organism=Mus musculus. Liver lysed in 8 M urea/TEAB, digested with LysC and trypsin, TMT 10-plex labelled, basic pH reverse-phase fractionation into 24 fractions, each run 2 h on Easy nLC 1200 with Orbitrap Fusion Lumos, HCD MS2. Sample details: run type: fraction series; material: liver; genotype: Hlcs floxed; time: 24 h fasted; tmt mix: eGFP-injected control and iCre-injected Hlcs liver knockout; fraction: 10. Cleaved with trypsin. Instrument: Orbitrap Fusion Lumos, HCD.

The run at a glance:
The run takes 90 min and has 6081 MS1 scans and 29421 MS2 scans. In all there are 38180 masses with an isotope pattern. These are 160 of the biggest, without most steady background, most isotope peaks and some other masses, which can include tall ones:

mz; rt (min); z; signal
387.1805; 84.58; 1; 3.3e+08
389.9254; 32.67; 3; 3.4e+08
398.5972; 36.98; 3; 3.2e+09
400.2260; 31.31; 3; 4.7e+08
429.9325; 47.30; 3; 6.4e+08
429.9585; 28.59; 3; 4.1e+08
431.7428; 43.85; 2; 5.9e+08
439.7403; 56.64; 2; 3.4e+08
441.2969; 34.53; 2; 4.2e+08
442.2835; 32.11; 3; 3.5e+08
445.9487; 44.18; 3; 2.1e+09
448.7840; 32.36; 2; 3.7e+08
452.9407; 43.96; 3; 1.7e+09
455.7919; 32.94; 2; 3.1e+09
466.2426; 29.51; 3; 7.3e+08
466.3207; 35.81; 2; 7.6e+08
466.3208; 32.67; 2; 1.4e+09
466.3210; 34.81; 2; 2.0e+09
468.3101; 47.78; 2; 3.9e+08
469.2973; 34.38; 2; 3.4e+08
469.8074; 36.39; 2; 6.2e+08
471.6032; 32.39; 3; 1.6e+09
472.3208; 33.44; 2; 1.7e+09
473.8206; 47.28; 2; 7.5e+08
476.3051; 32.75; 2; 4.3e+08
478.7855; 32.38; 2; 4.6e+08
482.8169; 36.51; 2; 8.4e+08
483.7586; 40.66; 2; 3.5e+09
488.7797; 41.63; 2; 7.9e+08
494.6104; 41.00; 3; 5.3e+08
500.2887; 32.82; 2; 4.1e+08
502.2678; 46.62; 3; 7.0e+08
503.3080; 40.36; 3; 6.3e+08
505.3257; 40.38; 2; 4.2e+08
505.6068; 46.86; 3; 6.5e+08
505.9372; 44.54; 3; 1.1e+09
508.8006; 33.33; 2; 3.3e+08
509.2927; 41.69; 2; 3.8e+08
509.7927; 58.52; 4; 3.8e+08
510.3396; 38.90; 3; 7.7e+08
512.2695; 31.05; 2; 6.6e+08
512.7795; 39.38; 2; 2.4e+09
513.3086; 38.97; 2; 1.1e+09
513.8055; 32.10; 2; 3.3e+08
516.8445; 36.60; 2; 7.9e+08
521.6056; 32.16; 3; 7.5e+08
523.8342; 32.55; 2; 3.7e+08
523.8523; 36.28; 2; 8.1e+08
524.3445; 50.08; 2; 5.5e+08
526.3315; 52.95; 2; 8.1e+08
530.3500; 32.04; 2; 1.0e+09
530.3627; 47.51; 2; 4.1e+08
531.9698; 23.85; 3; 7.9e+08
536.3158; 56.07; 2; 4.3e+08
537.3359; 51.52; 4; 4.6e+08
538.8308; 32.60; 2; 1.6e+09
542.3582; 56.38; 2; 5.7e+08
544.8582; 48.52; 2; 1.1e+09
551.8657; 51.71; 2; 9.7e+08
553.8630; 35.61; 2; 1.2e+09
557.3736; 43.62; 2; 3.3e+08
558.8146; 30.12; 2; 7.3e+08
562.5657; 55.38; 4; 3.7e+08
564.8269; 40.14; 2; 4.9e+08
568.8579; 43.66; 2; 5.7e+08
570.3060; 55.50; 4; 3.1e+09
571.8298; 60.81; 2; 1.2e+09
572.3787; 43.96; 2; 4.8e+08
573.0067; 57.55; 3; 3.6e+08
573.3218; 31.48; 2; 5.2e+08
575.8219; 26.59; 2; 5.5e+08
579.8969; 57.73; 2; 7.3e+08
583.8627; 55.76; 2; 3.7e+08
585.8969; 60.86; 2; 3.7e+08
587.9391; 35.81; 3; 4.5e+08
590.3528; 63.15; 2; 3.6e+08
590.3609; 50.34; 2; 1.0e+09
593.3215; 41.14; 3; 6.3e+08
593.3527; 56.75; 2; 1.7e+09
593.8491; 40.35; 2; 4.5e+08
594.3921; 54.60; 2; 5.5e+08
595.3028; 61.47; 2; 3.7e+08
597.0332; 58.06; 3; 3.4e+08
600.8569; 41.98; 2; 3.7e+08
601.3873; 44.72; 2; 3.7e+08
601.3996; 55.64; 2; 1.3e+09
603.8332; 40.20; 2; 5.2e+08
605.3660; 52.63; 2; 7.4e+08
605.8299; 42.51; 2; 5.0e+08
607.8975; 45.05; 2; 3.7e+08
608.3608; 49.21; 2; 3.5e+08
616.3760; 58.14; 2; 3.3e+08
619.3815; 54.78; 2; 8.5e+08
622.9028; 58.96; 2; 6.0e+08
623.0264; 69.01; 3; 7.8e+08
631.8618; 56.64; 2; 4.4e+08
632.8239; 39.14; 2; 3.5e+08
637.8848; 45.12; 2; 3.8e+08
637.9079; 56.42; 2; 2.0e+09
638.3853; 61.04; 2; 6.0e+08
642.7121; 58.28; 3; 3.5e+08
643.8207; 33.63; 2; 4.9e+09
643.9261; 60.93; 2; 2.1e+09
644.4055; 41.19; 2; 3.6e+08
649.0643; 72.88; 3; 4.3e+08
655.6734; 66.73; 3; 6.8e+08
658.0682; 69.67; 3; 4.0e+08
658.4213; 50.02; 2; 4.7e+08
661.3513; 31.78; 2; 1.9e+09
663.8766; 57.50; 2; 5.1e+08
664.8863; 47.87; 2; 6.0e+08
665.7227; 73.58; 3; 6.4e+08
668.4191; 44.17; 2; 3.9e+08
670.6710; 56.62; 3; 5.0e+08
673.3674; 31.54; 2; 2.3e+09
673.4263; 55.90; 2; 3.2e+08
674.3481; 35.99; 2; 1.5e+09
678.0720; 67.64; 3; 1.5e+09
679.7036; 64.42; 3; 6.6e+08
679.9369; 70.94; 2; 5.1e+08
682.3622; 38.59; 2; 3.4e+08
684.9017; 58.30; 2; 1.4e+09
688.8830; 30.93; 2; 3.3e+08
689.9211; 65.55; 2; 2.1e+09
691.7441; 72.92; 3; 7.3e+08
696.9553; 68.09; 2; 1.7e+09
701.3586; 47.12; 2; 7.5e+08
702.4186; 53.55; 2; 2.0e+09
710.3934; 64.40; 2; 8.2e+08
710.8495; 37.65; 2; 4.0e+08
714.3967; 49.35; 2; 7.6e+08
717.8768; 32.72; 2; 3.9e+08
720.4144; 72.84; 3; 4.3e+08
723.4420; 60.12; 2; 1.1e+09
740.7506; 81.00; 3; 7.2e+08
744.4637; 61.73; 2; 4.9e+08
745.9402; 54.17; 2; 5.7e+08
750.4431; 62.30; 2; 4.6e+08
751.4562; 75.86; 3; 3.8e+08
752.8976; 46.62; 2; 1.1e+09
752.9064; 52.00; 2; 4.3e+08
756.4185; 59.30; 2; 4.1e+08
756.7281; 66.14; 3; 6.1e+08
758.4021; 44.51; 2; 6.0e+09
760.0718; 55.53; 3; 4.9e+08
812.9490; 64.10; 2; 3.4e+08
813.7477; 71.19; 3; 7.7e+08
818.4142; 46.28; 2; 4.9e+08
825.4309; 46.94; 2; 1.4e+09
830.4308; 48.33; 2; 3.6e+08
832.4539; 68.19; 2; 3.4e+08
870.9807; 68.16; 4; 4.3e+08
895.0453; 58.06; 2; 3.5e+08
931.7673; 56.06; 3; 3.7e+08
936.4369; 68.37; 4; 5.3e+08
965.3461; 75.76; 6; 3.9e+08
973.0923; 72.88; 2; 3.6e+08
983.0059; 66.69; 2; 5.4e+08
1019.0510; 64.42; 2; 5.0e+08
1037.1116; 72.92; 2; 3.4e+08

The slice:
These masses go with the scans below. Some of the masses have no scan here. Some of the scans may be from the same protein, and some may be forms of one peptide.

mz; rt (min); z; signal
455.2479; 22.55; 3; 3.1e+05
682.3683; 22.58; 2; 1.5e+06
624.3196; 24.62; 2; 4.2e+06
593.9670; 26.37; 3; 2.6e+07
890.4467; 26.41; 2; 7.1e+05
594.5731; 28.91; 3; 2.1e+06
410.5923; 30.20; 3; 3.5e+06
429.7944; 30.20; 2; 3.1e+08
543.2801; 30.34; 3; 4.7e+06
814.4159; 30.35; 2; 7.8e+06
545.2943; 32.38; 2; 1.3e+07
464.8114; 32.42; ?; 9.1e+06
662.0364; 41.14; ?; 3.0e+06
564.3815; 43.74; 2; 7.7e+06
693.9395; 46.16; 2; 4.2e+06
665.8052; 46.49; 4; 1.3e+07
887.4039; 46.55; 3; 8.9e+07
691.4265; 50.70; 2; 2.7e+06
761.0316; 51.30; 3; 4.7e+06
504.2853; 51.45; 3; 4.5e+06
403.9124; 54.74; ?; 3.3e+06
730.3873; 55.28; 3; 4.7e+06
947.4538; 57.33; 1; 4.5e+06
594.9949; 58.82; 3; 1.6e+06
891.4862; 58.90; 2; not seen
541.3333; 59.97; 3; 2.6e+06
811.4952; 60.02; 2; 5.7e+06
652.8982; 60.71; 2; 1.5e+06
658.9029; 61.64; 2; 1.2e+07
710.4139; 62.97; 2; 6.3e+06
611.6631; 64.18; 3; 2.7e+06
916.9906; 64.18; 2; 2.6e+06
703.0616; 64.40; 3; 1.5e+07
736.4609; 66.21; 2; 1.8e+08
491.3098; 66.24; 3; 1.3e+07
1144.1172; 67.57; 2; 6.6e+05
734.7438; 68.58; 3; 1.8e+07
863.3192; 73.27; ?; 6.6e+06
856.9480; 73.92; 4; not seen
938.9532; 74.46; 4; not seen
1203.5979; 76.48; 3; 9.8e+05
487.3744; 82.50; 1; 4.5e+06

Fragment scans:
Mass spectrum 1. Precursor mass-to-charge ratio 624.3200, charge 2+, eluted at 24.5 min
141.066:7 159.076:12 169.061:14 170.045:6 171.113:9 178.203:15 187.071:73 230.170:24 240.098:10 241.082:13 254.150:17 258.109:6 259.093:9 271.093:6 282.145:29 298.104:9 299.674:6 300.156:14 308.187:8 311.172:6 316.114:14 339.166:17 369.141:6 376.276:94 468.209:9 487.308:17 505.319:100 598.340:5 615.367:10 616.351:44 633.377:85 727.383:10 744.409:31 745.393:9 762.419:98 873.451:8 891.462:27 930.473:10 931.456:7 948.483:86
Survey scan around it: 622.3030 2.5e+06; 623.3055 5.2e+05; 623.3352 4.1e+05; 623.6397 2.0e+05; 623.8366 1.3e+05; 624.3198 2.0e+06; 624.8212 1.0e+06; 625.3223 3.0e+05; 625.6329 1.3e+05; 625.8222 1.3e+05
Fragment assignments:
376.276	y1
505.319	y2
633.377	y3
762.419	y4
891.462	y5
948.483	y6
187.071	b2
300.156	b3
487.308	y2-H2O
615.367	y3-H2O
616.351	y3-NH3
744.409	y4-H2O
745.393	y4-NH3
873.451	y5-H2O
930.473	y6-H2O
931.456	y6-NH3
169.061	b2-H2O
282.145	b3-H2O
339.166	b4-H2O
468.209	b5-H2O
159.076	a2
171.113	internal GL
240.098	internal EQ-H2O
241.082	internal EE-H2O
258.109	internal EQ
259.093	internal EE
298.104	internal GEE-H2O
316.114	internal GEE
230.170	cleaved tag
Candidate peptides: {"EGLGEEQEK[+229.1629]": "99%"}

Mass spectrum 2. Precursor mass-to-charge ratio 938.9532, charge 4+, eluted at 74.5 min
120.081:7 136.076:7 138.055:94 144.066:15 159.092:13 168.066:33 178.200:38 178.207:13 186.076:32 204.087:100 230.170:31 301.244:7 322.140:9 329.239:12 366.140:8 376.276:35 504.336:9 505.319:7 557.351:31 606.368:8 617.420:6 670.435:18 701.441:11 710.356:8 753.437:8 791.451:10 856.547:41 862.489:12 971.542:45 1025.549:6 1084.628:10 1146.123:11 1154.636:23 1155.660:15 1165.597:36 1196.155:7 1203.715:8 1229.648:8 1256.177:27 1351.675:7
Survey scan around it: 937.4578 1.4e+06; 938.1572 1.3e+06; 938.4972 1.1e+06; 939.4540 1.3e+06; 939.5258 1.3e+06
Fragment assignments:
376.276	y1
505.319	y2
606.368	y3
753.437	y4
1025.549	y7
329.239	b1
557.351	b3
670.435	b4
971.542	b6
1084.628	b7
1155.660	b8
301.244	a1
138.055	ox HexNAc fragment
144.066	ox HexNAc fragment
168.066	ox HexNAc-2H2O
186.076	ox HexNAc-H2O
204.087	ox HexNAc
366.140	ox HexHexNAc
1154.636	Y0^2
1256.177	Y1^2
120.081	imm F
159.092	imm W
230.170	cleaved tag
Candidate peptides: {"[+229.1629]-VIDLWDLAQSANFTEK[+229.1629] carrying about 1445 Da of N-glycan of unsettled composition": "90%"}

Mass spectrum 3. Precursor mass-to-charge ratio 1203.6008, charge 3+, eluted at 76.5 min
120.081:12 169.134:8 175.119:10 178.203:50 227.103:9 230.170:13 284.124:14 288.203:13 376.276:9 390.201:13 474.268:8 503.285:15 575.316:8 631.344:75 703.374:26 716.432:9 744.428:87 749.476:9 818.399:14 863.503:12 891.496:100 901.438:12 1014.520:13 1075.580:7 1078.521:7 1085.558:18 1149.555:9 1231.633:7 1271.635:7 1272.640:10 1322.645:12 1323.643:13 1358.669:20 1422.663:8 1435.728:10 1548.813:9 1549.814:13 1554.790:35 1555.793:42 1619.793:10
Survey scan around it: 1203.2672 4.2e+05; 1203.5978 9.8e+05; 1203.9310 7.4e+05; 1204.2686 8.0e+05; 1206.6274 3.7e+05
Fragment assignments:
175.119	y1
288.203	y2
474.268	y4
575.316	y5
703.374	y6
818.399	y7
1078.521	y9
1149.555	y10
1422.663	y12
390.201	b1
503.285	b2
631.344	b3
744.428	b4
891.496	b5
1075.580	b7
1322.645	b9
1435.728	b10
1548.813	b11
901.438	y8-CH4SO
1014.520	y9-CH4SO
1085.558	y10-CH4SO
1271.635	y11-CH4SO
1358.669	y12-CH4SO
1554.790	y14-CH4SO
716.432	a4
863.503	a5
227.103	internal PE
284.124	internal GPE
120.081	imm F
230.170	cleaved tag
1272.640	y11-CH4SO isotope
1323.643	b9 isotope
1549.814	b11 isotope
1555.793	y14-CH4SO isotope
Candidate peptides: {"[+229.1629]-C[+57.0215]IQIFPSSC[+57.0215]LLGPEGTPVSWALM[+15.9949]DQTGEIR via the M+1 peak": "99%"}

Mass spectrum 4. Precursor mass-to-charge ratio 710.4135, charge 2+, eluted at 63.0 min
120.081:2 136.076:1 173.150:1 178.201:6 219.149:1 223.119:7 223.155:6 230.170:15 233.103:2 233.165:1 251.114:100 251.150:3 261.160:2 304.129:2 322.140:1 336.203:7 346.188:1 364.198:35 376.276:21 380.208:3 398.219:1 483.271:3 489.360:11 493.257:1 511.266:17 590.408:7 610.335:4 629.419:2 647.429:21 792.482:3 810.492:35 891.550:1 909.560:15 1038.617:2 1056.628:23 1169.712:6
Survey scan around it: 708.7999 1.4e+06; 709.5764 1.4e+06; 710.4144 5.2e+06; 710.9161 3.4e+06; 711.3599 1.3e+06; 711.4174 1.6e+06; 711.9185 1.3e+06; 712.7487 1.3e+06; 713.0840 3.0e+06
Fragment assignments:
376.276	y1
489.360	y2
590.408	y3
647.429	y4
810.492	y5
909.560	y6
1056.628	y7
1169.712	y8
251.114	b2
364.198	b3
511.266	b4
610.335	b5
629.419	y4-H2O
792.482	y5-H2O
891.550	y6-H2O
1038.617	y7-H2O
233.103	b2-H2O
346.188	b3-H2O
493.257	b4-H2O
223.119	a2
336.203	a3
483.271	a4
223.155	internal HI-CO
233.165	internal IF-CO
251.150	internal HI
261.160	internal IF
304.129	internal YGT-H2O
322.140	internal YGT
398.219	internal HIF
120.081	imm F
136.076	imm Y
230.170	cleaved tag
Candidate peptides: {"[+42.0106]-AHIFVYGTLK[+229.1629]": "99%"}

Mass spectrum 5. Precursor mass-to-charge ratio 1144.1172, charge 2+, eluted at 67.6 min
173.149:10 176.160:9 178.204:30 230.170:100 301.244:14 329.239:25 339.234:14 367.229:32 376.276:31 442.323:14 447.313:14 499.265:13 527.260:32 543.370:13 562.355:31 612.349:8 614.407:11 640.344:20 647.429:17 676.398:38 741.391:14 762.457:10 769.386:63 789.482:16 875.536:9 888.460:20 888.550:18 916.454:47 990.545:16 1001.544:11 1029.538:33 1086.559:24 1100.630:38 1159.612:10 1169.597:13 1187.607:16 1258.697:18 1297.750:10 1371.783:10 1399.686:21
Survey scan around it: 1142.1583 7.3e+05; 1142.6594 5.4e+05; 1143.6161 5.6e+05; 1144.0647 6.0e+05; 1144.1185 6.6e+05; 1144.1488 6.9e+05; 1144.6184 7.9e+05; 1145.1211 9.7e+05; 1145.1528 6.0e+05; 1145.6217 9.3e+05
Fragment assignments:
376.276	y1
562.355	y2
676.398	y3
789.482	y4
888.550	y5
1100.630	y7
1258.697	y9
1371.783	y10
367.229	b1
527.260	b2
640.344	b3
769.386	b4
916.454	b5
1029.538	b6
1086.559	b7
1187.607	b8
1399.686	b10
1169.597	b8-H2O
339.234	a1
499.265	a2
612.349	a3
741.391	a4
888.460	a5
1001.544	a6
1159.612	a8
230.170	cleaved tag
Candidate peptides: {"[+229.1629]-HC[+57.0215]LEFLGTPDVINWK[+229.1629]": "99%"}

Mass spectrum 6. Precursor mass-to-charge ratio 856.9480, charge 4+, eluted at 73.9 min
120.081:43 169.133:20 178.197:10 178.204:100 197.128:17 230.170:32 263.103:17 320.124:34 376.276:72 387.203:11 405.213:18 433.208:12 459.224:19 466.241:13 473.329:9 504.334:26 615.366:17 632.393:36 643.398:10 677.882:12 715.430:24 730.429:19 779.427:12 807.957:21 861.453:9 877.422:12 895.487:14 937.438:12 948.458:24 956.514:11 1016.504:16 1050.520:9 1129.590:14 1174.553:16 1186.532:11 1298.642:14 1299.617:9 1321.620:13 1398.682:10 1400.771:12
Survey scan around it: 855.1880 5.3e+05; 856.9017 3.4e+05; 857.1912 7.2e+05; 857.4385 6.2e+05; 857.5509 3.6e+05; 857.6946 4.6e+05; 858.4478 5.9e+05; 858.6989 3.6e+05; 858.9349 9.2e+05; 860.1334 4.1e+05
Fragment assignments:
466.241	y4
937.438	y8
1050.520	y9
1298.642	y11
643.398	b4
730.429	b5
895.487	b15^2
120.081	imm F
230.170	cleaved tag
Candidate peptides: {"[+229.1629]-LSVNSVTAGDYSRPLHISTFINELDSGFR": "90%"}

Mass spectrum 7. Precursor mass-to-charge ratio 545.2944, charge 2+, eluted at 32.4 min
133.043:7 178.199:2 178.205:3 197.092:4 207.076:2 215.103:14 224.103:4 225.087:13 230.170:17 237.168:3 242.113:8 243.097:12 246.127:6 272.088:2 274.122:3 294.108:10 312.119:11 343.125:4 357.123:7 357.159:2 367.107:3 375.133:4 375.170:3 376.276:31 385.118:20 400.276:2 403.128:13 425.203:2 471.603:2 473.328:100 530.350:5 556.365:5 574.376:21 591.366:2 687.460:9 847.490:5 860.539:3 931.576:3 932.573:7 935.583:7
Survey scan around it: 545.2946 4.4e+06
Fragment assignments:
376.276	y1
473.328	y2
215.103	b2
375.133	b3
197.092	b2-H2O
357.123	b3-H2O
246.127	internal C[+57.0215]L-CO
274.122	internal C[+57.0215]L
133.043	imm C(cam)
230.170	cleaved tag
Candidate peptides: {"DVC[+57.0215]LEPK[+229.1629]": "90%"}

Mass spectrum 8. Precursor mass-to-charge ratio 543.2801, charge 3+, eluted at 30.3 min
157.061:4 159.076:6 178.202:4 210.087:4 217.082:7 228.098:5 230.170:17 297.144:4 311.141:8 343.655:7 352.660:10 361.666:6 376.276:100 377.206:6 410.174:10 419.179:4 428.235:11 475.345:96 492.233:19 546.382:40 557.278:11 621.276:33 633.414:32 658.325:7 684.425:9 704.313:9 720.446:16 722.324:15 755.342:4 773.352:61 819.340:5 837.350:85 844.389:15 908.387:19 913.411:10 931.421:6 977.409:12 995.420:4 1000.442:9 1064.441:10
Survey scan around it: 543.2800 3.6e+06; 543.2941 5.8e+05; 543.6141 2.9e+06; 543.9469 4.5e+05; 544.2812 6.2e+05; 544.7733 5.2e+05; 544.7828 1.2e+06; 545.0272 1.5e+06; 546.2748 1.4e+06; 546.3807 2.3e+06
Fragment assignments:
376.276	y1
475.345	y2
546.382	y3
633.414	y4
720.446	y5
377.206	b1
492.233	b2
621.276	b3
722.324	b4
837.350	b5
908.387	b6
995.420	b7
428.235	b2-CH4SO
557.278	b3-CH4SO
658.325	b4-CH4SO
704.313	b4-H2O
773.352	b5-CH4SO
819.340	b5-H2O
844.389	b6-CH4SO
931.421	b7-CH4SO
977.409	b7-H2O
1064.441	b8-H2O
159.076	internal AS
217.082	internal TD
230.170	cleaved tag
Candidate peptides: {"[+229.1629]-M[+15.9949]DETDASSAVK[+229.1629]": "99%"}

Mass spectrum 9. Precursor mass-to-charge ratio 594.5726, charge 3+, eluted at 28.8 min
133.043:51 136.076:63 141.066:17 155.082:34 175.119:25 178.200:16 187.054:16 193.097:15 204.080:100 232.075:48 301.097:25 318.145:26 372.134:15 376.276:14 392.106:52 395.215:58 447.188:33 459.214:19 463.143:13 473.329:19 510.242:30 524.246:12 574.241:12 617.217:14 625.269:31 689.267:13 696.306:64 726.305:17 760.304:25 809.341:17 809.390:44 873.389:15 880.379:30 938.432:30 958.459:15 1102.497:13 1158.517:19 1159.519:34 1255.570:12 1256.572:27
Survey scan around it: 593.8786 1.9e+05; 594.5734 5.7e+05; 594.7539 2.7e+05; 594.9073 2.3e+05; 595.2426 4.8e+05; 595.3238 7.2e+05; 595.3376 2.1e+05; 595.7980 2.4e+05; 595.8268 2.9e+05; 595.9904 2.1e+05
Fragment assignments:
175.119	y1
459.214	y3
574.241	y4
689.267	y5
760.304	y6
873.389	y7
232.075	b2
392.106	b3
463.143	b4
617.217	b6
395.215	y3-CH4SO
510.242	y4-CH4SO
625.269	y5-CH4SO
696.306	y6-CH4SO
809.390	y7-CH4SO
938.432	y8-CH4SO
1158.517	y10-CH4SO
1255.570	y11-CH4SO
133.043	a1
204.080	a2
318.145	internal PGY
447.188	internal PGYE
136.076	imm Y
Candidate peptides: {"C[+57.0215]AC[+57.0215]APGYELADDHM[+15.9949]R": "95%"}

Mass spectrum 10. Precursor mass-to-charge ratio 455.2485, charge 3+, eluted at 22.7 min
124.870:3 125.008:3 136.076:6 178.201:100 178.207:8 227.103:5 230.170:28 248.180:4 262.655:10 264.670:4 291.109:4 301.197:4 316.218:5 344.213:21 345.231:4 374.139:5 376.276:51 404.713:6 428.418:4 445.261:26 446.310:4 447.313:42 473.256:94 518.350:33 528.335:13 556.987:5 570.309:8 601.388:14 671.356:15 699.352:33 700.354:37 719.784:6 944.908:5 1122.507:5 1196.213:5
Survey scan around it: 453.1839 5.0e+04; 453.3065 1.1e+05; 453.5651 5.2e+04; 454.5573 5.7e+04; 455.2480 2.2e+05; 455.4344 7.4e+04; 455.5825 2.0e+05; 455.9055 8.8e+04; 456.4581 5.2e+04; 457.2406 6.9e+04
Fragment assignments:
376.276	y1
447.313	y2
518.350	y3
344.213	b1
473.256	b2
570.309	b3
699.352	b4
601.388	y4-CH4SO
316.218	a1
445.261	a2
671.356	a4
227.103	internal EP
374.139	internal PEM[+15.9949]
230.170	cleaved tag
Candidate peptides: {"[+229.1629]-NEPEM[+15.9949]AAK[+229.1629]": "99%"}

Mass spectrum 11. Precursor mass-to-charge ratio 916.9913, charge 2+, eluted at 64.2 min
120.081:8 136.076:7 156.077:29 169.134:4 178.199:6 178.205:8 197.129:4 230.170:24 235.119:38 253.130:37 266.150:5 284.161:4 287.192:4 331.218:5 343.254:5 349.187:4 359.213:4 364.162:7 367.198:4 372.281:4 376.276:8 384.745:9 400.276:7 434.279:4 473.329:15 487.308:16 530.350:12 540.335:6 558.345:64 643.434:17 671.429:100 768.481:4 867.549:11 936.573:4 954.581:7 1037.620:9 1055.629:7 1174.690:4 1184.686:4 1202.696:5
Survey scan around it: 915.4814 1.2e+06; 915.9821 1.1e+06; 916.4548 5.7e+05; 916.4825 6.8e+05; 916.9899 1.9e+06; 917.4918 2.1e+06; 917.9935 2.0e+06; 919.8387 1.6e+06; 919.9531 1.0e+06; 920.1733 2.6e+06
Fragment assignments:
156.077	y1
253.130	y2
287.192	b1
400.276	b2
487.308	b3
558.345	b4
671.429	b5
768.481	b6
867.549	b7
954.581	b8
1055.629	b9
1202.696	b10
235.119	y2-H2O
364.162	y3-NH3
540.335	b4-H2O
936.573	b8-H2O
1037.620	b9-H2O
1184.686	b10-H2O
372.281	a2
530.350	a4
643.434	a5
169.134	internal PV-CO
197.129	internal PV
266.150	internal PVS-H2O
284.161	internal PVS
120.081	imm F
136.076	imm Y
230.170	cleaved tag
Candidate peptides: {"[+229.1629]-GLSAIPVSTFYSQPH": "99%"}

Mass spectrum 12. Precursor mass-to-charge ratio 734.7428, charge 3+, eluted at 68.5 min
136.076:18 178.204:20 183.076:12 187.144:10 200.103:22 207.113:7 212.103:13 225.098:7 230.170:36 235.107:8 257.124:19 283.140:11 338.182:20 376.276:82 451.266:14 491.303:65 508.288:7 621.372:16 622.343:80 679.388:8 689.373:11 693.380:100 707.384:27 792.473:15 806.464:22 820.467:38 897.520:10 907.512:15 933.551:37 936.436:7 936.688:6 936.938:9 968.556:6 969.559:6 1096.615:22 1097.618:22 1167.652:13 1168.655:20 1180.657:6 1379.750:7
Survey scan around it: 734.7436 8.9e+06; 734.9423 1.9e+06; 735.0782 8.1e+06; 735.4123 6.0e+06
Fragment assignments:
376.276	y1
491.303	y2
622.343	y3
693.380	y4
806.464	y5
907.512	y6
200.103	b2
257.124	b3
707.384	b7
820.467	b8
933.551	b9
1096.615	b10
1167.652	b11
183.076	b2-NH3
689.373	b7-H2O
679.388	a7
792.473	a8
207.113	internal YA-CO
225.098	internal SH
235.107	internal YA
338.182	internal ISH
451.266	internal LISH
136.076	imm Y
230.170	cleaved tag
1097.618	b10 isotope
Candidate peptides: {"AQGLISHIIYAQTLAMDK[+229.1629]": "99%"}

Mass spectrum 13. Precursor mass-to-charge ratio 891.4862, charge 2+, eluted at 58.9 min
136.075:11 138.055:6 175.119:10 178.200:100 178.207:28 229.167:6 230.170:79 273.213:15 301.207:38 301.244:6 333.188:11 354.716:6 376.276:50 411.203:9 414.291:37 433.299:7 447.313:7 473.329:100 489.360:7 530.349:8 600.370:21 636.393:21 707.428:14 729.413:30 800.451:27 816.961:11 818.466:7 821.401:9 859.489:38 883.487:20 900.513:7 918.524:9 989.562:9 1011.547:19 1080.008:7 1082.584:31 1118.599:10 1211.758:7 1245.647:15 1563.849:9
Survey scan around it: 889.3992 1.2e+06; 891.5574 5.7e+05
Fragment assignments:
376.276	y1
473.329	y2
636.393	y3
707.428	y4
301.207	b1
414.291	b2
600.370	b3
729.413	b4
800.451	b5
818.466	y5-NH3
918.524	y6-CH4SO
989.562	y7-CH4SO
1118.599	y8-CH4SO
883.487	b6-CH4SO
1011.547	b7-CH4SO
1082.584	b8-CH4SO
1245.647	b9-CH4SO
273.213	a1
859.489	p-CH4SO^2
136.075	imm Y
230.170	cleaved tag
Candidate peptides: {"[+229.1629]-ALWEAM[+15.9949]QAYPK[+229.1629]": "99%"}

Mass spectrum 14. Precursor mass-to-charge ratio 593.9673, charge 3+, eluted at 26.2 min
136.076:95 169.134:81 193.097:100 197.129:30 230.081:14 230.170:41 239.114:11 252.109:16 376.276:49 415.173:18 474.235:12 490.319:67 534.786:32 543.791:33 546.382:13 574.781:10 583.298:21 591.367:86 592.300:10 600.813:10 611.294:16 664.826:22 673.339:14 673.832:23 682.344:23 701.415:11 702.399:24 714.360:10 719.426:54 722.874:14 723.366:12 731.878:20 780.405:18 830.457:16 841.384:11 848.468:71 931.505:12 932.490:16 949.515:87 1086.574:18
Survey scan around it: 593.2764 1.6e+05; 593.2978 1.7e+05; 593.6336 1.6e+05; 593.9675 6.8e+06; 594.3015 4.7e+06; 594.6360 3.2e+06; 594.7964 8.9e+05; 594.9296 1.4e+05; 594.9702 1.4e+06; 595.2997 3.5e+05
Fragment assignments:
376.276	y1
490.319	y2
591.367	y3
719.426	y4
848.468	y5
949.515	y6
1086.574	y7
543.791	y7^2
600.813	y8^2
682.344	y9^2
731.878	y10^2
780.405	y11^2
701.415	y4-H2O
702.399	y4-NH3
830.457	y5-H2O
931.505	y6-H2O
932.490	y6-NH3
534.786	y7-H2O^2
592.300	y8-NH3^2
673.339	y9-H2O^2
673.832	y9-NH3^2
722.874	y10-H2O^2
723.366	y10-NH3^2
193.097	a2
169.134	internal PV-CO
197.129	internal PV
239.114	internal HT
252.109	internal NH
415.173	internal YNH
474.235	internal PVYN
611.294	internal PVYNH
136.076	imm Y
230.170	cleaved tag
Candidate peptides: {"GYPVYNHTEQTNK[+229.1629]": "99%"}

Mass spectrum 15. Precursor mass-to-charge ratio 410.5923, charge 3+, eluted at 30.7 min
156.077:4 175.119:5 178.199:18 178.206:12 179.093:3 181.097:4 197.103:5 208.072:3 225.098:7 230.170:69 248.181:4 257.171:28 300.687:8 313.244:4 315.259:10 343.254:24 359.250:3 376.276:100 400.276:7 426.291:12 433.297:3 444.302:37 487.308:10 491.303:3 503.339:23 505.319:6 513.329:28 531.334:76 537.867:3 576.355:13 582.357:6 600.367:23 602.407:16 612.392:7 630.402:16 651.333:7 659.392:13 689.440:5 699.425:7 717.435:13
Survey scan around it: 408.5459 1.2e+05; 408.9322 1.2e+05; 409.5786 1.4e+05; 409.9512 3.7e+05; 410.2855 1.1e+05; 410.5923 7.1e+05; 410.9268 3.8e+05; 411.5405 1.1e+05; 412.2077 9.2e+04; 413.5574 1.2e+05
Fragment assignments:
376.276	y1
257.171	y2^2
600.367	y3
300.687	y3^2
343.254	b1
444.302	b2
531.334	b3
630.402	b4
717.435	b5
359.250	y1-NH3
582.357	y3-H2O
426.291	b2-H2O
612.392	b4-H2O
315.259	a1
503.339	a3
602.407	a4
689.440	a5
197.103	internal SH-CO
225.098	internal SH
230.170	cleaved tag
Candidate peptides: {"[+229.1629]-LTSVSHK[+229.1629]": "99%"}

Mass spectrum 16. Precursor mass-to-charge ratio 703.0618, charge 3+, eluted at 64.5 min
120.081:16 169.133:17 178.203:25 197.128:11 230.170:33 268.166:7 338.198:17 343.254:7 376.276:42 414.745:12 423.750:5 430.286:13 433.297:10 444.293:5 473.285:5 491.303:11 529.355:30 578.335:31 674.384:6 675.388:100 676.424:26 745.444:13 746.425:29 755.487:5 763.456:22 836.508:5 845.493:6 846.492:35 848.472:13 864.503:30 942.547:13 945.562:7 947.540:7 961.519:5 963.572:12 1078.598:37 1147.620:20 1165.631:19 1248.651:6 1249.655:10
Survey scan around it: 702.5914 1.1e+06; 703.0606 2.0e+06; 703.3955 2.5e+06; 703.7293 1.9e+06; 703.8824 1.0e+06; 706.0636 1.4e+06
Fragment assignments:
376.276	y1
491.303	y2
578.335	y3
675.388	y4
338.198	y4^2
746.425	y5
845.493	y6
942.547	y7
343.254	b1
430.286	b2
529.355	b3
676.424	b4
763.456	b5
864.503	b6
963.572	b7
1078.598	b8
1165.631	b9
745.444	b5-H2O
846.492	b6-H2O
945.562	b7-H2O
1147.620	b9-H2O
836.508	a6
169.133	internal PV-CO
197.128	internal PV
268.166	internal PVA
120.081	imm F
230.170	cleaved tag
Candidate peptides: {"[+229.1629]-LSVFSTVDSPVAPSDK[+229.1629]": "99%"}

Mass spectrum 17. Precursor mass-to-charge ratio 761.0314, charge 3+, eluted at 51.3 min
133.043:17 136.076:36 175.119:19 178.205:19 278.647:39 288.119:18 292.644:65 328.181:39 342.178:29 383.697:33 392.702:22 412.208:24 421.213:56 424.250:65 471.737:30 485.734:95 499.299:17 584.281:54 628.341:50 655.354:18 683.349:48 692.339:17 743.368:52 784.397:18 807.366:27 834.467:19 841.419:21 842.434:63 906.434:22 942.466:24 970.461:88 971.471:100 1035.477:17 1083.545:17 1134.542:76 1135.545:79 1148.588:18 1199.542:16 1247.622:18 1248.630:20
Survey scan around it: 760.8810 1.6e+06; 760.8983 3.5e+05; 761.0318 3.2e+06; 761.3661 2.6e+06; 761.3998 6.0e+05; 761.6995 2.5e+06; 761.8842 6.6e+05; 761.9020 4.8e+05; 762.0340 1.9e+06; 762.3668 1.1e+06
Fragment assignments:
175.119	y1
692.339	y5
807.366	y6
906.434	y7
1035.477	y8
424.250	b2
584.281	b3
292.644	b3^2
683.349	b4
342.178	b4^2
784.397	b5
392.702	b5^2
841.419	b6
421.213	b6^2
970.461	b7
485.734	b7^2
1083.545	b8
499.299	y4-CH4SO
628.341	y5-CH4SO
743.368	y6-CH4SO
842.434	y7-CH4SO
1134.542	y9-CH4SO
1247.622	y10-CH4SO
383.697	b5-H2O^2
412.208	b6-H2O^2
655.354	a4
942.466	a7
288.119	internal TGE
133.043	imm C(cam)
136.076	imm Y
971.471	b7 isotope
1135.545	y9-CH4SO isotope
1248.630	y10-CH4SO isotope
Candidate peptides: {"[+229.1629]-GHC[+57.0215]VTGEIYEVDEQM[+15.9949]LR": "99%"}

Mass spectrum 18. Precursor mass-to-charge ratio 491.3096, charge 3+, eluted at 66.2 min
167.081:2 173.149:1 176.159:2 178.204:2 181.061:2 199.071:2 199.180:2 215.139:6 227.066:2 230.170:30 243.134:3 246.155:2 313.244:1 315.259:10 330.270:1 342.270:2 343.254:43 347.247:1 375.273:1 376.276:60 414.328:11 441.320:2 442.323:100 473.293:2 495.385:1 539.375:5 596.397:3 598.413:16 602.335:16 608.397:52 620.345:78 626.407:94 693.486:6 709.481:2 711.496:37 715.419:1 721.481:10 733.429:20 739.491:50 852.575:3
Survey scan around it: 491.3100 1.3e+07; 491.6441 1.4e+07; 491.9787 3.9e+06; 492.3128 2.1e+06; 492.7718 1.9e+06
Fragment assignments:
376.276	y1
246.155	y2^2
620.345	y3
733.429	y4
343.254	b1
442.323	b2
539.375	b3
626.407	b4
739.491	b5
852.575	b6
473.293	y2-H2O
602.335	y3-H2O
715.419	y4-H2O
608.397	b4-H2O
721.481	b5-H2O
315.259	a1
414.328	a2
598.413	a4
711.496	a5
215.139	internal LE-CO
243.134	internal LE
230.170	cleaved tag
Candidate peptides: {"[+229.1629]-LVPSLLEDK[+229.1629]": "99%"}

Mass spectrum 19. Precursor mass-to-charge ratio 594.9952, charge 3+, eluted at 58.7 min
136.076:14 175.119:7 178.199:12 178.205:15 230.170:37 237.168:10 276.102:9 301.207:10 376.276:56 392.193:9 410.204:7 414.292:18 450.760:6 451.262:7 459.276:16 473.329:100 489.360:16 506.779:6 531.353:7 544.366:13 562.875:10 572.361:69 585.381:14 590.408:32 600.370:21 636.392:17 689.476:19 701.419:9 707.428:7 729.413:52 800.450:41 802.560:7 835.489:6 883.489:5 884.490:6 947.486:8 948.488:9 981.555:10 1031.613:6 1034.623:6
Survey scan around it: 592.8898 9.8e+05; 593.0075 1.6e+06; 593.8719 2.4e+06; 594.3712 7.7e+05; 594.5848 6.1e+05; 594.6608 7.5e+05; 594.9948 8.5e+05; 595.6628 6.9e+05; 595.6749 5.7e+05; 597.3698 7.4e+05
Fragment assignments:
376.276	y1
473.329	y2
237.168	y2^2
636.392	y3
707.428	y4
835.489	y5
301.207	b1
414.292	b2
600.370	b3
729.413	b4
800.450	b5
947.486	b6
883.489	b6-CH4SO
701.419	a4
276.102	internal M[+15.9949]Q
136.076	imm Y
230.170	cleaved tag
884.490	b6-CH4SO isotope
948.488	b6 isotope
Candidate peptides: {"[+229.1629]-ALWEAM[+15.9949]QAYPK[+229.1629] via the M+1 peak": "99%"}

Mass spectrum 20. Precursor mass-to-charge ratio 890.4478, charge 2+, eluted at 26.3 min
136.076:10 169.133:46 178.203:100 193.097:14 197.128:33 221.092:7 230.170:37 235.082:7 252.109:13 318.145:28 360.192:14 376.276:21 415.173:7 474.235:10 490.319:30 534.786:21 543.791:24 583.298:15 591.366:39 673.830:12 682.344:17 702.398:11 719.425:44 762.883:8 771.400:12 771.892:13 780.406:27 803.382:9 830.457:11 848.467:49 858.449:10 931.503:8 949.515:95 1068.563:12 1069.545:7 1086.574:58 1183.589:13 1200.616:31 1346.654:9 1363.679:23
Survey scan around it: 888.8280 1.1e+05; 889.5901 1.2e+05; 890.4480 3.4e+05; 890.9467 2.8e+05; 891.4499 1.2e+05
Same neutral mass as scan 14, in a different charge state and at about the same time. Shared peaks include scan 14's y3, y4, y5, y6, y7, y7^2, y9^2 and y11^2.
Fragment assignments:
376.276	y1
490.319	y2
591.366	y3
719.425	y4
848.467	y5
949.515	y6
1086.574	y7
543.791	y7^2
1200.616	y8
1363.679	y9
682.344	y9^2
780.406	y11^2
221.092	b2
318.145	b3
702.398	y4-NH3
830.457	y5-H2O
931.503	y6-H2O
1068.563	y7-H2O
1069.545	y7-NH3
534.786	y7-H2O^2
1183.589	y8-NH3
1346.654	y9-NH3
673.830	y9-NH3^2
771.400	y11-H2O^2
771.892	y11-NH3^2
193.097	a2
169.133	internal PV-CO
197.128	internal PV
252.109	internal NH
360.192	internal YPV
415.173	internal YNH
474.235	internal PVYN
136.076	imm Y
230.170	cleaved tag
Candidate peptides: {"GYPVYNHTEQTNK[+229.1629]": "99%"}

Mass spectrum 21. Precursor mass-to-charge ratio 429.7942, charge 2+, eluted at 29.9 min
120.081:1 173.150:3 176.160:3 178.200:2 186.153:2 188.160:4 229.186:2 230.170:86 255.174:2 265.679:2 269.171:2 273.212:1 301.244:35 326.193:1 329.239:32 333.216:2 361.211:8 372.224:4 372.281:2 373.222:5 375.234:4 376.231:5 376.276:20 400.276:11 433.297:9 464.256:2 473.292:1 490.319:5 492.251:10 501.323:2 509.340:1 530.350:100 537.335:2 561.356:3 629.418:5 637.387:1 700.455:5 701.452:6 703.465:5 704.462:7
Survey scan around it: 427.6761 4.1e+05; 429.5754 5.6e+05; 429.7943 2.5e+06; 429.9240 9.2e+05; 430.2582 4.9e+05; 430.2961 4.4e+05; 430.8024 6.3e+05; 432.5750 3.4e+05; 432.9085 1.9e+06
Fragment assignments: no assignments
Candidate peptides: no peptide assigned

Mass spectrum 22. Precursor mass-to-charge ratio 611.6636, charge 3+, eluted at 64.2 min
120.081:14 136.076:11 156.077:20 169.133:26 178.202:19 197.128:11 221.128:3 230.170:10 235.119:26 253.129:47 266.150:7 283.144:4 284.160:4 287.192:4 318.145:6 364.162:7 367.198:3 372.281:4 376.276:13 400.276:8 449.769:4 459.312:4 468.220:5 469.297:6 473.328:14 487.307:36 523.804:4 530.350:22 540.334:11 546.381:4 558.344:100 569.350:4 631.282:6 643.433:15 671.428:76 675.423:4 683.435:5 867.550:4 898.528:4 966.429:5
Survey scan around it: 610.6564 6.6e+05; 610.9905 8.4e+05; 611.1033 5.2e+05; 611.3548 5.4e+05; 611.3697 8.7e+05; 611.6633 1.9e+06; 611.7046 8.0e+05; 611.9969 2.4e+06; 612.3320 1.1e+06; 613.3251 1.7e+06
The same neutral mass as scan 11, at another charge and at about the same time. Shared peaks include scan 11's b1, b2, b3, b4, b5, b7, y1 and y2.
Fragment assignments:
156.077	y1
253.129	y2
468.220	y4
631.282	y5
966.429	y8
287.192	b1
400.276	b2
487.307	b3
558.344	b4
671.428	b5
867.550	b7
235.119	y2-H2O
364.162	y3-NH3
469.297	b3-H2O
540.334	b4-H2O
372.281	a2
459.312	a3
530.350	a4
643.433	a5
169.133	internal PV-CO
197.128	internal PV
266.150	internal PVS-H2O
284.160	internal PVS
120.081	imm F
136.076	imm Y
230.170	cleaved tag
Candidate peptides: {"[+229.1629]-GLSAIPVSTFYSQPH": "99%"}

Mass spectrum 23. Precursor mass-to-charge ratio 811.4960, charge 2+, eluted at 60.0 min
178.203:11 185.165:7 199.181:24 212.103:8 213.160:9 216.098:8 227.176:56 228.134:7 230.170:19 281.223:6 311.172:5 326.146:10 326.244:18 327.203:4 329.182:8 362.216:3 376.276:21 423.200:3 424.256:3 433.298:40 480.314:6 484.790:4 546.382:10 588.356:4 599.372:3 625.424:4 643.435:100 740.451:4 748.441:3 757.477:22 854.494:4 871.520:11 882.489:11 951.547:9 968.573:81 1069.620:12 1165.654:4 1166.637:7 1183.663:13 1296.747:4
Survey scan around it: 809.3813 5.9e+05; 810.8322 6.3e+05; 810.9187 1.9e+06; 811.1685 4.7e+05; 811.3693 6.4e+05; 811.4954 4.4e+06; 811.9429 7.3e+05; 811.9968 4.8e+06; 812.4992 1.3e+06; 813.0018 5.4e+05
Fragment assignments:
376.276	y1
433.298	y2
546.382	y3
643.435	y4
757.477	y5
871.520	y6
968.573	y7
484.790	y7^2
1069.620	y8
1183.663	y9
1296.747	y10
227.176	b2
326.244	b3
625.424	y4-H2O
740.451	y5-NH3
854.494	y6-NH3
951.547	y7-NH3
1165.654	y9-H2O
1166.637	y9-NH3
199.181	a2
185.165	internal LV-CO
212.103	internal PN
213.160	internal LV
216.098	internal NT
228.134	internal LN
311.172	internal LNT-H2O
326.146	internal PNN
327.203	internal VLN
329.182	internal LNT
423.200	internal PNNP
230.170	cleaved tag
Candidate peptides: {"ILVLNTPNNPLGK[+229.1629]": "99%"}

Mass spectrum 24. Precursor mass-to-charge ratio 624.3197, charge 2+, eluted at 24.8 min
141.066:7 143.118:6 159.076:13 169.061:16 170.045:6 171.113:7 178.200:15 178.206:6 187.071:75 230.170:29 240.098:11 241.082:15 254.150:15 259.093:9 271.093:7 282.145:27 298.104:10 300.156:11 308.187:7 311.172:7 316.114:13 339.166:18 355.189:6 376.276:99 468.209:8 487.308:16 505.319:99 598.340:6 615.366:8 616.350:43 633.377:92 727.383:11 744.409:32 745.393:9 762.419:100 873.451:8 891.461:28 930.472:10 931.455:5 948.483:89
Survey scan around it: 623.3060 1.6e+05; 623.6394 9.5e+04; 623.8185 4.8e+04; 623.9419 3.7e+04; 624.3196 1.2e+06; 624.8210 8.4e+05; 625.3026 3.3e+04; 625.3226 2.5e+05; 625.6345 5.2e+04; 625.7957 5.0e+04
Same precursor as scan 1 and at about the same time. Recurring here: that scan's b2, b3, y1, y2, y3, y4, y5 and y6.
Fragment assignments:
376.276	y1
505.319	y2
633.377	y3
762.419	y4
891.461	y5
948.483	y6
187.071	b2
300.156	b3
487.308	y2-H2O
615.366	y3-H2O
616.350	y3-NH3
744.409	y4-H2O
745.393	y4-NH3
873.451	y5-H2O
930.472	y6-H2O
931.455	y6-NH3
169.061	b2-H2O
282.145	b3-H2O
339.166	b4-H2O
468.209	b5-H2O
159.076	a2
143.118	internal GL-CO
171.113	internal GL
241.082	internal EE-H2O
259.093	internal EE
298.104	internal GEE-H2O
316.114	internal GEE
230.170	cleaved tag
Candidate peptides: {"EGLGEEQEK[+229.1629]": "99%"}

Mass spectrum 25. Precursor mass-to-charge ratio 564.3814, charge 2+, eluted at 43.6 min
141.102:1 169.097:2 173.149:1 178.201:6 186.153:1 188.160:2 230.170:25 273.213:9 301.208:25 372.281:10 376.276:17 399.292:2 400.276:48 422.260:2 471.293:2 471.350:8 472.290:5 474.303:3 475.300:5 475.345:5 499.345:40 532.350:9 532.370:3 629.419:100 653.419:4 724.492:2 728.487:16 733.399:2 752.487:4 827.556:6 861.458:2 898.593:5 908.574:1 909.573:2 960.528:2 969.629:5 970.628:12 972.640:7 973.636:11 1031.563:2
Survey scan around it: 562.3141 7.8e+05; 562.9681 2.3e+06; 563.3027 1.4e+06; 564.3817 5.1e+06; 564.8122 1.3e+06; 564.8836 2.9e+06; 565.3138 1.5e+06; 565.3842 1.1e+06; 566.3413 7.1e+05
Fragment assignments:
376.276	y1
475.345	y2
532.370	y3
629.419	y4
728.487	y5
827.556	y6
301.208	b1
400.276	b2
499.345	b3
653.419	b5
752.487	b6
273.213	a1
372.281	a2
471.350	a3
724.492	a6
230.170	cleaved tag
Candidate peptides: {"[+229.1629]-AVVPGVK[+229.1629]": "99%"}

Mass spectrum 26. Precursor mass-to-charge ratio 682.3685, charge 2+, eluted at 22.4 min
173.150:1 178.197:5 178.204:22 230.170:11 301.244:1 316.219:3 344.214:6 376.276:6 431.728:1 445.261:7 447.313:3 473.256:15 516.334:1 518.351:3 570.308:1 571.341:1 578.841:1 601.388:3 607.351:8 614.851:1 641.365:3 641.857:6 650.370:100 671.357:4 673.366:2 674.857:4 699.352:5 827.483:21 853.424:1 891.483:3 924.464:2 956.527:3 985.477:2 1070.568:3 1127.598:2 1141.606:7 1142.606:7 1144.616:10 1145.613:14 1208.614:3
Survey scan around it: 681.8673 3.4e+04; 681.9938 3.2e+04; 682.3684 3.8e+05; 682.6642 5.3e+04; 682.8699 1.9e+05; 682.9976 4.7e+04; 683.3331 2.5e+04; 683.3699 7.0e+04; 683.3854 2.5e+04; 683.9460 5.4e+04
Same neutral mass as scan 10, in a different charge state and at about the same time. The peaks in common include that scan's b1, b2, b3, b4, y1, y2 and y3.
Fragment assignments:
376.276	y1
447.313	y2
518.351	y3
891.483	y6
344.214	b1
473.256	b2
570.308	b3
699.352	b4
601.388	y4-CH4SO
827.483	y6-CH4SO
956.527	y7-CH4SO
853.424	b6-CH4SO
924.464	b7-CH4SO
316.219	a1
445.261	a2
671.357	a4
650.370	p-CH4SO^2
673.366	p-H2O^2
230.170	cleaved tag
Candidate peptides: {"[+229.1629]-NEPEM[+15.9949]AAK[+229.1629]": "99%"}

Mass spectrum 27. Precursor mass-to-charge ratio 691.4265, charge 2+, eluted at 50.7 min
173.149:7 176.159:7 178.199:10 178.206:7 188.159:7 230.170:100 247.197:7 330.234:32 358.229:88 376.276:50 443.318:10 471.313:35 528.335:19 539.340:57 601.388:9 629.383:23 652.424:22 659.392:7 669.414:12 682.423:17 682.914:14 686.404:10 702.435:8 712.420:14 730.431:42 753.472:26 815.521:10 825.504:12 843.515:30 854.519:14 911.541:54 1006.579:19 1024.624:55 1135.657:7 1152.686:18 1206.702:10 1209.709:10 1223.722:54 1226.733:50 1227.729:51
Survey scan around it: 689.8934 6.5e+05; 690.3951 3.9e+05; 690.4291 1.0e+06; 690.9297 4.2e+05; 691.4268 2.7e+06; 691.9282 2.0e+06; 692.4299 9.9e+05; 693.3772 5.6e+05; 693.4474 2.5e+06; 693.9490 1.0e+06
Fragment assignments:
376.276	y1
539.340	y2
652.424	y3
753.472	y4
854.519	y5
1024.624	y7
358.229	b1
528.335	b3
629.383	b4
730.431	b5
843.515	b6
1006.579	b7
712.420	b5-H2O
825.504	b6-H2O
330.234	a1
601.388	a4
702.435	a5
815.521	a6
682.423	p-H2O^2
682.914	p-NH3^2
230.170	cleaved tag
Candidate peptides: {"[+229.1629]-QVATTIYK[+229.1629]": "70%"}

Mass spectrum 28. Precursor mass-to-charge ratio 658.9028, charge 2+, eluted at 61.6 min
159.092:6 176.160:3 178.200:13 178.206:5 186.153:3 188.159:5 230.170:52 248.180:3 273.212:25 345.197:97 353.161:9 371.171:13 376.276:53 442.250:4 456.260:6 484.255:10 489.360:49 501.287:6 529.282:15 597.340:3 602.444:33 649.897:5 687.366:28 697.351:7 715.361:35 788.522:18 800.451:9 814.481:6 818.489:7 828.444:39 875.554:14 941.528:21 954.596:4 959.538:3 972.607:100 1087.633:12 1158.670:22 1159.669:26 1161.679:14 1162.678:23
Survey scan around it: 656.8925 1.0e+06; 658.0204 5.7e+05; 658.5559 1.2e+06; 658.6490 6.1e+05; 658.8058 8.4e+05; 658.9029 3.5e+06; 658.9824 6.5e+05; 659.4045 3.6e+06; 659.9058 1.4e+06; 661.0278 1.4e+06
Fragment assignments:
376.276	y1
489.360	y2
602.444	y3
788.522	y4
875.554	y5
972.607	y6
345.197	b1
442.250	b2
529.282	b3
715.361	b4
828.444	b5
941.528	b6
954.596	y6-H2O
697.351	b4-H2O
501.287	a3
687.366	a4
800.451	a5
649.897	p-H2O^2
353.161	internal PSW-H2O
371.171	internal PSW
484.255	internal PSWI
597.340	internal PSWII
159.092	imm W
230.170	cleaved tag
Candidate peptides: {"[+229.1629]-DPSWIIK[+229.1629]": "99%"}

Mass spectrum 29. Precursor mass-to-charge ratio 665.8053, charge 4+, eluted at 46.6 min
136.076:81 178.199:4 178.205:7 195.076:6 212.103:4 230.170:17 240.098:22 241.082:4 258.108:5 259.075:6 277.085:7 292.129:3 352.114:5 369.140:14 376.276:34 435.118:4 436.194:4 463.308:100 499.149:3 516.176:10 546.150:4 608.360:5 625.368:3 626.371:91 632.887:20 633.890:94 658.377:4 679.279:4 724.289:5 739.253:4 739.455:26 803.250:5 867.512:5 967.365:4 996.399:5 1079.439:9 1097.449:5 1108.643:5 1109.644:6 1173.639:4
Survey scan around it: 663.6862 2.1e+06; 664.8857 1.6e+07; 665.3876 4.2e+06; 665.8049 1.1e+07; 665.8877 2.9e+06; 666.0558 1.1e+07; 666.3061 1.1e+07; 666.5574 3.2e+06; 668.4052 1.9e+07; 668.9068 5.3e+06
Fragment assignments:
376.276	y1
463.308	y2
626.371	y3
739.455	y4
867.512	y5
258.108	b2
608.360	y3-H2O
240.098	b2-H2O
241.082	b2-NH3
369.140	b3-H2O
516.176	b4-H2O
803.250	b7-H2O
259.075	internal EM[+15.9949]-H2O
277.085	internal EM[+15.9949]
292.129	internal YQ
435.118	internal M[+15.9949]GDD
136.076	imm Y
230.170	cleaved tag
Candidate peptides: {"EQEM[+15.9949]GDDLDQHTNTYQIYSK[+229.1629]": "90%"}

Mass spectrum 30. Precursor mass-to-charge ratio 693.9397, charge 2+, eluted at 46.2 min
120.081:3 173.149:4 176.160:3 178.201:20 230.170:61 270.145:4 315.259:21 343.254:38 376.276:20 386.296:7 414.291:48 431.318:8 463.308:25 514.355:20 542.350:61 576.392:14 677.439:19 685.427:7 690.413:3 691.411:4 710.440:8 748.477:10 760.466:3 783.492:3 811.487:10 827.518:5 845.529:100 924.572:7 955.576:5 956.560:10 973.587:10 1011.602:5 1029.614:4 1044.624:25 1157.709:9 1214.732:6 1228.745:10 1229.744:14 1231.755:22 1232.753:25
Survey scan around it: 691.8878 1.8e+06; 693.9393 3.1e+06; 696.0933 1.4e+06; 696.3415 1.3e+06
Fragment assignments:
376.276	y1
463.308	y2
576.392	y3
677.439	y4
748.477	y5
845.529	y6
973.587	y7
1044.624	y8
343.254	b1
414.291	b2
542.350	b3
710.440	b5
811.487	b6
924.572	b7
1011.602	b8
827.518	y6-H2O
955.576	y7-H2O
956.560	y7-NH3
315.259	a1
386.296	a2
514.355	a3
783.492	a6
685.427	p-NH3^2
270.145	internal PAT
230.170	cleaved tag
Candidate peptides: {"[+229.1629]-LAQPATLSK[+229.1629]": "99%"}

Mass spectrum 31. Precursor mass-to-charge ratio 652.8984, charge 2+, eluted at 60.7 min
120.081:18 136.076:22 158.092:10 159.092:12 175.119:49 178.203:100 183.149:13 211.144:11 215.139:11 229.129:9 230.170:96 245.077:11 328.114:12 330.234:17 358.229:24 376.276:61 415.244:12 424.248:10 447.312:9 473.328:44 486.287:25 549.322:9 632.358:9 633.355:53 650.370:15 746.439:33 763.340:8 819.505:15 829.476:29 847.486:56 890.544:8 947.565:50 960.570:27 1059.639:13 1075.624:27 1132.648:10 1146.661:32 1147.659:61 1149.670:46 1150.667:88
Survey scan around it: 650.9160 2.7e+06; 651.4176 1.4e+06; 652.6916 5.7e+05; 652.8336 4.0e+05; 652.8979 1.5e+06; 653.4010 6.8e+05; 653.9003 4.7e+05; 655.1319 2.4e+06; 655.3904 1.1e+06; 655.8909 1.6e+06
Fragment assignments:
175.119	y1
819.505	y7
890.544	y8
947.565	y9
358.229	b1
486.287	b3
633.355	b4
746.439	b5
847.486	b6
960.570	b7
1059.639	b8
158.092	y1-NH3
229.129	y2-NH3
829.476	b6-H2O
330.234	a1
120.081	imm F
230.170	cleaved tag
Candidate peptides: {"[+229.1629]-QGAFITLVAR": "99%"}

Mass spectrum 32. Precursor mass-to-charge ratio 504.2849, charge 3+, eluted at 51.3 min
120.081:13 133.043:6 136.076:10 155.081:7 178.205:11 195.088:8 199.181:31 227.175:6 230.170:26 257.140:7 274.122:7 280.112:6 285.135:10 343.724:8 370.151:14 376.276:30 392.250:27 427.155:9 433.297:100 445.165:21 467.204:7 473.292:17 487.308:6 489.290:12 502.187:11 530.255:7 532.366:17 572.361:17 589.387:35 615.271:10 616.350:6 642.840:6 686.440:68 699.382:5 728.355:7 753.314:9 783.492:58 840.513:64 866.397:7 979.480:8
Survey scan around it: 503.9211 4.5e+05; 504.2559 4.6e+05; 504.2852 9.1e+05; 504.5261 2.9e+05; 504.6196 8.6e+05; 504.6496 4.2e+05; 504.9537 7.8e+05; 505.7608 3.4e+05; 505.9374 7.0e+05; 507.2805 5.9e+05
Fragment assignments: no assignments
Candidate peptides: unassigned

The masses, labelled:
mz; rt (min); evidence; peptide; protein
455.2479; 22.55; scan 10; [+229.1629]-NEPEM[+15.9949]AAK[+229.1629]; Lrpap1
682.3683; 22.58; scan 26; [+229.1629]-NEPEM[+15.9949]AAK[+229.1629]; Lrpap1
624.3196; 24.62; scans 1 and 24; EGLGEEQEK[+229.1629]; Soat2
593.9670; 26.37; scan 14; GYPVYNHTEQTNK[+229.1629]; Gm4952
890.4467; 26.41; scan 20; GYPVYNHTEQTNK[+229.1629]; Gm4952
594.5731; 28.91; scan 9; C[+57.0215]AC[+57.0215]APGYELADDHM[+15.9949]R; Proc
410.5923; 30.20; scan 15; [+229.1629]-LTSVSHK[+229.1629]; Pitrm1
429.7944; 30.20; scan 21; not assigned; -
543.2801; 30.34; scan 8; [+229.1629]-M[+15.9949]DETDASSAVK[+229.1629]; Tardbp
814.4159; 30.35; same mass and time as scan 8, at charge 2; [+229.1629]-M[+15.9949]DETDASSAVK[+229.1629]; Tardbp
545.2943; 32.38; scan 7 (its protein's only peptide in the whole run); DVC[+57.0215]LEPK[+229.1629]; Vps13b (rests on one peptide)
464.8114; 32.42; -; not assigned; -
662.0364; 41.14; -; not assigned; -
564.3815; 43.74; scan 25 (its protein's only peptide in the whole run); [+229.1629]-AVVPGVK[+229.1629]; Emc7 (rests on one peptide)
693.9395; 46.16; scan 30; [+229.1629]-LAQPATLSK[+229.1629]; Proc
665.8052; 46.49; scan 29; EQEM[+15.9949]GDDLDQHTNTYQIYSK[+229.1629]; Gm4952
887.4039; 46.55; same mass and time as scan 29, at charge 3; EQEM[+15.9949]GDDLDQHTNTYQIYSK[+229.1629]; Gm4952
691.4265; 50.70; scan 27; [+229.1629]-QVATTIYK[+229.1629] (uncertain); -
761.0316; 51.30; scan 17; [+229.1629]-GHC[+57.0215]VTGEIYEVDEQM[+15.9949]LR; Ggact
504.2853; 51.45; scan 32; not assigned; -
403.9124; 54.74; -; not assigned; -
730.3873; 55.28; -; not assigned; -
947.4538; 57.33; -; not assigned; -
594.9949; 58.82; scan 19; [+229.1629]-ALWEAM[+15.9949]QAYPK[+229.1629] via the M+1 peak; Soat2
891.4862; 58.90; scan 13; [+229.1629]-ALWEAM[+15.9949]QAYPK[+229.1629]; Soat2
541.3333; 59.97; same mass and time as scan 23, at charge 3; ILVLNTPNNPLGK[+229.1629]; Kyat1
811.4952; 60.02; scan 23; ILVLNTPNNPLGK[+229.1629]; Kyat1
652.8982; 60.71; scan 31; [+229.1629]-QGAFITLVAR; Kdsr
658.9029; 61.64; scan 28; [+229.1629]-DPSWIIK[+229.1629]; Pitrm1
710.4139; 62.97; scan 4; [+42.0106]-AHIFVYGTLK[+229.1629]; Ggact
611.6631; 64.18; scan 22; [+229.1629]-GLSAIPVSTFYSQPH; Kyat1
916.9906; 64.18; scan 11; [+229.1629]-GLSAIPVSTFYSQPH; Kyat1
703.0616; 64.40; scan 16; [+229.1629]-LSVFSTVDSPVAPSDK[+229.1629]; Pitrm1
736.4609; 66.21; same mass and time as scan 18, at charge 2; [+229.1629]-LVPSLLEDK[+229.1629]; Gm4952
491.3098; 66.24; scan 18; [+229.1629]-LVPSLLEDK[+229.1629]; Gm4952
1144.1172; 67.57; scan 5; [+229.1629]-HC[+57.0215]LEFLGTPDVINWK[+229.1629]; Gm4952
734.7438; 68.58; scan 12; AQGLISHIIYAQTLAMDK[+229.1629]; Gm4952
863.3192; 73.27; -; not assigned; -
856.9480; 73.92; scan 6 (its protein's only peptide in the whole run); [+229.1629]-LSVNSVTAGDYSRPLHISTFINELDSGFR; Tsn (rests on one peptide)
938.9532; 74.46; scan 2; [+229.1629]-VIDLWDLAQSANFTEK[+229.1629] carrying about 1445 Da of N-glycan of unsettled composition; Lrpap1
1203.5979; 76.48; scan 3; [+229.1629]-C[+57.0215]IQIFPSSC[+57.0215]LLGPEGTPVSWALM[+15.9949]DQTGEIR via the M+1 peak; Gm4952
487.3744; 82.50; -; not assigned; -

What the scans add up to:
- Scans 1, 13, 19 and 24: 2 peptides of Sterol O-acyltransferase 2 (Soat2, O88908). These scans cover residues 12-20 and 66-76 of its 525 residues.
- Scans 2, 10 and 26: 2 peptides of Alpha-2-macroglobulin receptor-associated protein (Lrpap1, P55302). These scans cover residues 43-50 and 260-275 of its 360 residues.
- Scans 3, 5, 12, 14, 18, 20 and 29: 6 peptides of Glycine N-acyltransferase-like protein (Gm4952, Q5FW57). These scans cover residues 61-80, 84-98, 142-150, 200-229, 239-256 and 258-270 of its 296 residues.
- Scans 4 and 17: 2 peptides of Gamma-glutamylaminecyclotransferase (Ggact, Q923B0). These scans cover residues 2-11 and 60-76 of its 149 residues.
- Scans 9 and 30: 2 peptides of Vitamin K-dependent protein C (Proc, P33587). These scans cover residues 159-173 and 305-313 of its 460 residues.
- Scans 11, 22 and 23: 2 peptides of Kynurenine--oxoglutarate transaminase 1 (Kyat1, Q8BTY1). These scans cover residues 177-189 and 375-389 of its 424 residues.
- Scans 15, 16 and 28: 3 peptides of Presequence protease, mitochondrial (Pitrm1, Q8K411). These scans cover residues 956-971, 1000-1006 and 1030-1036 of its 1036 residues.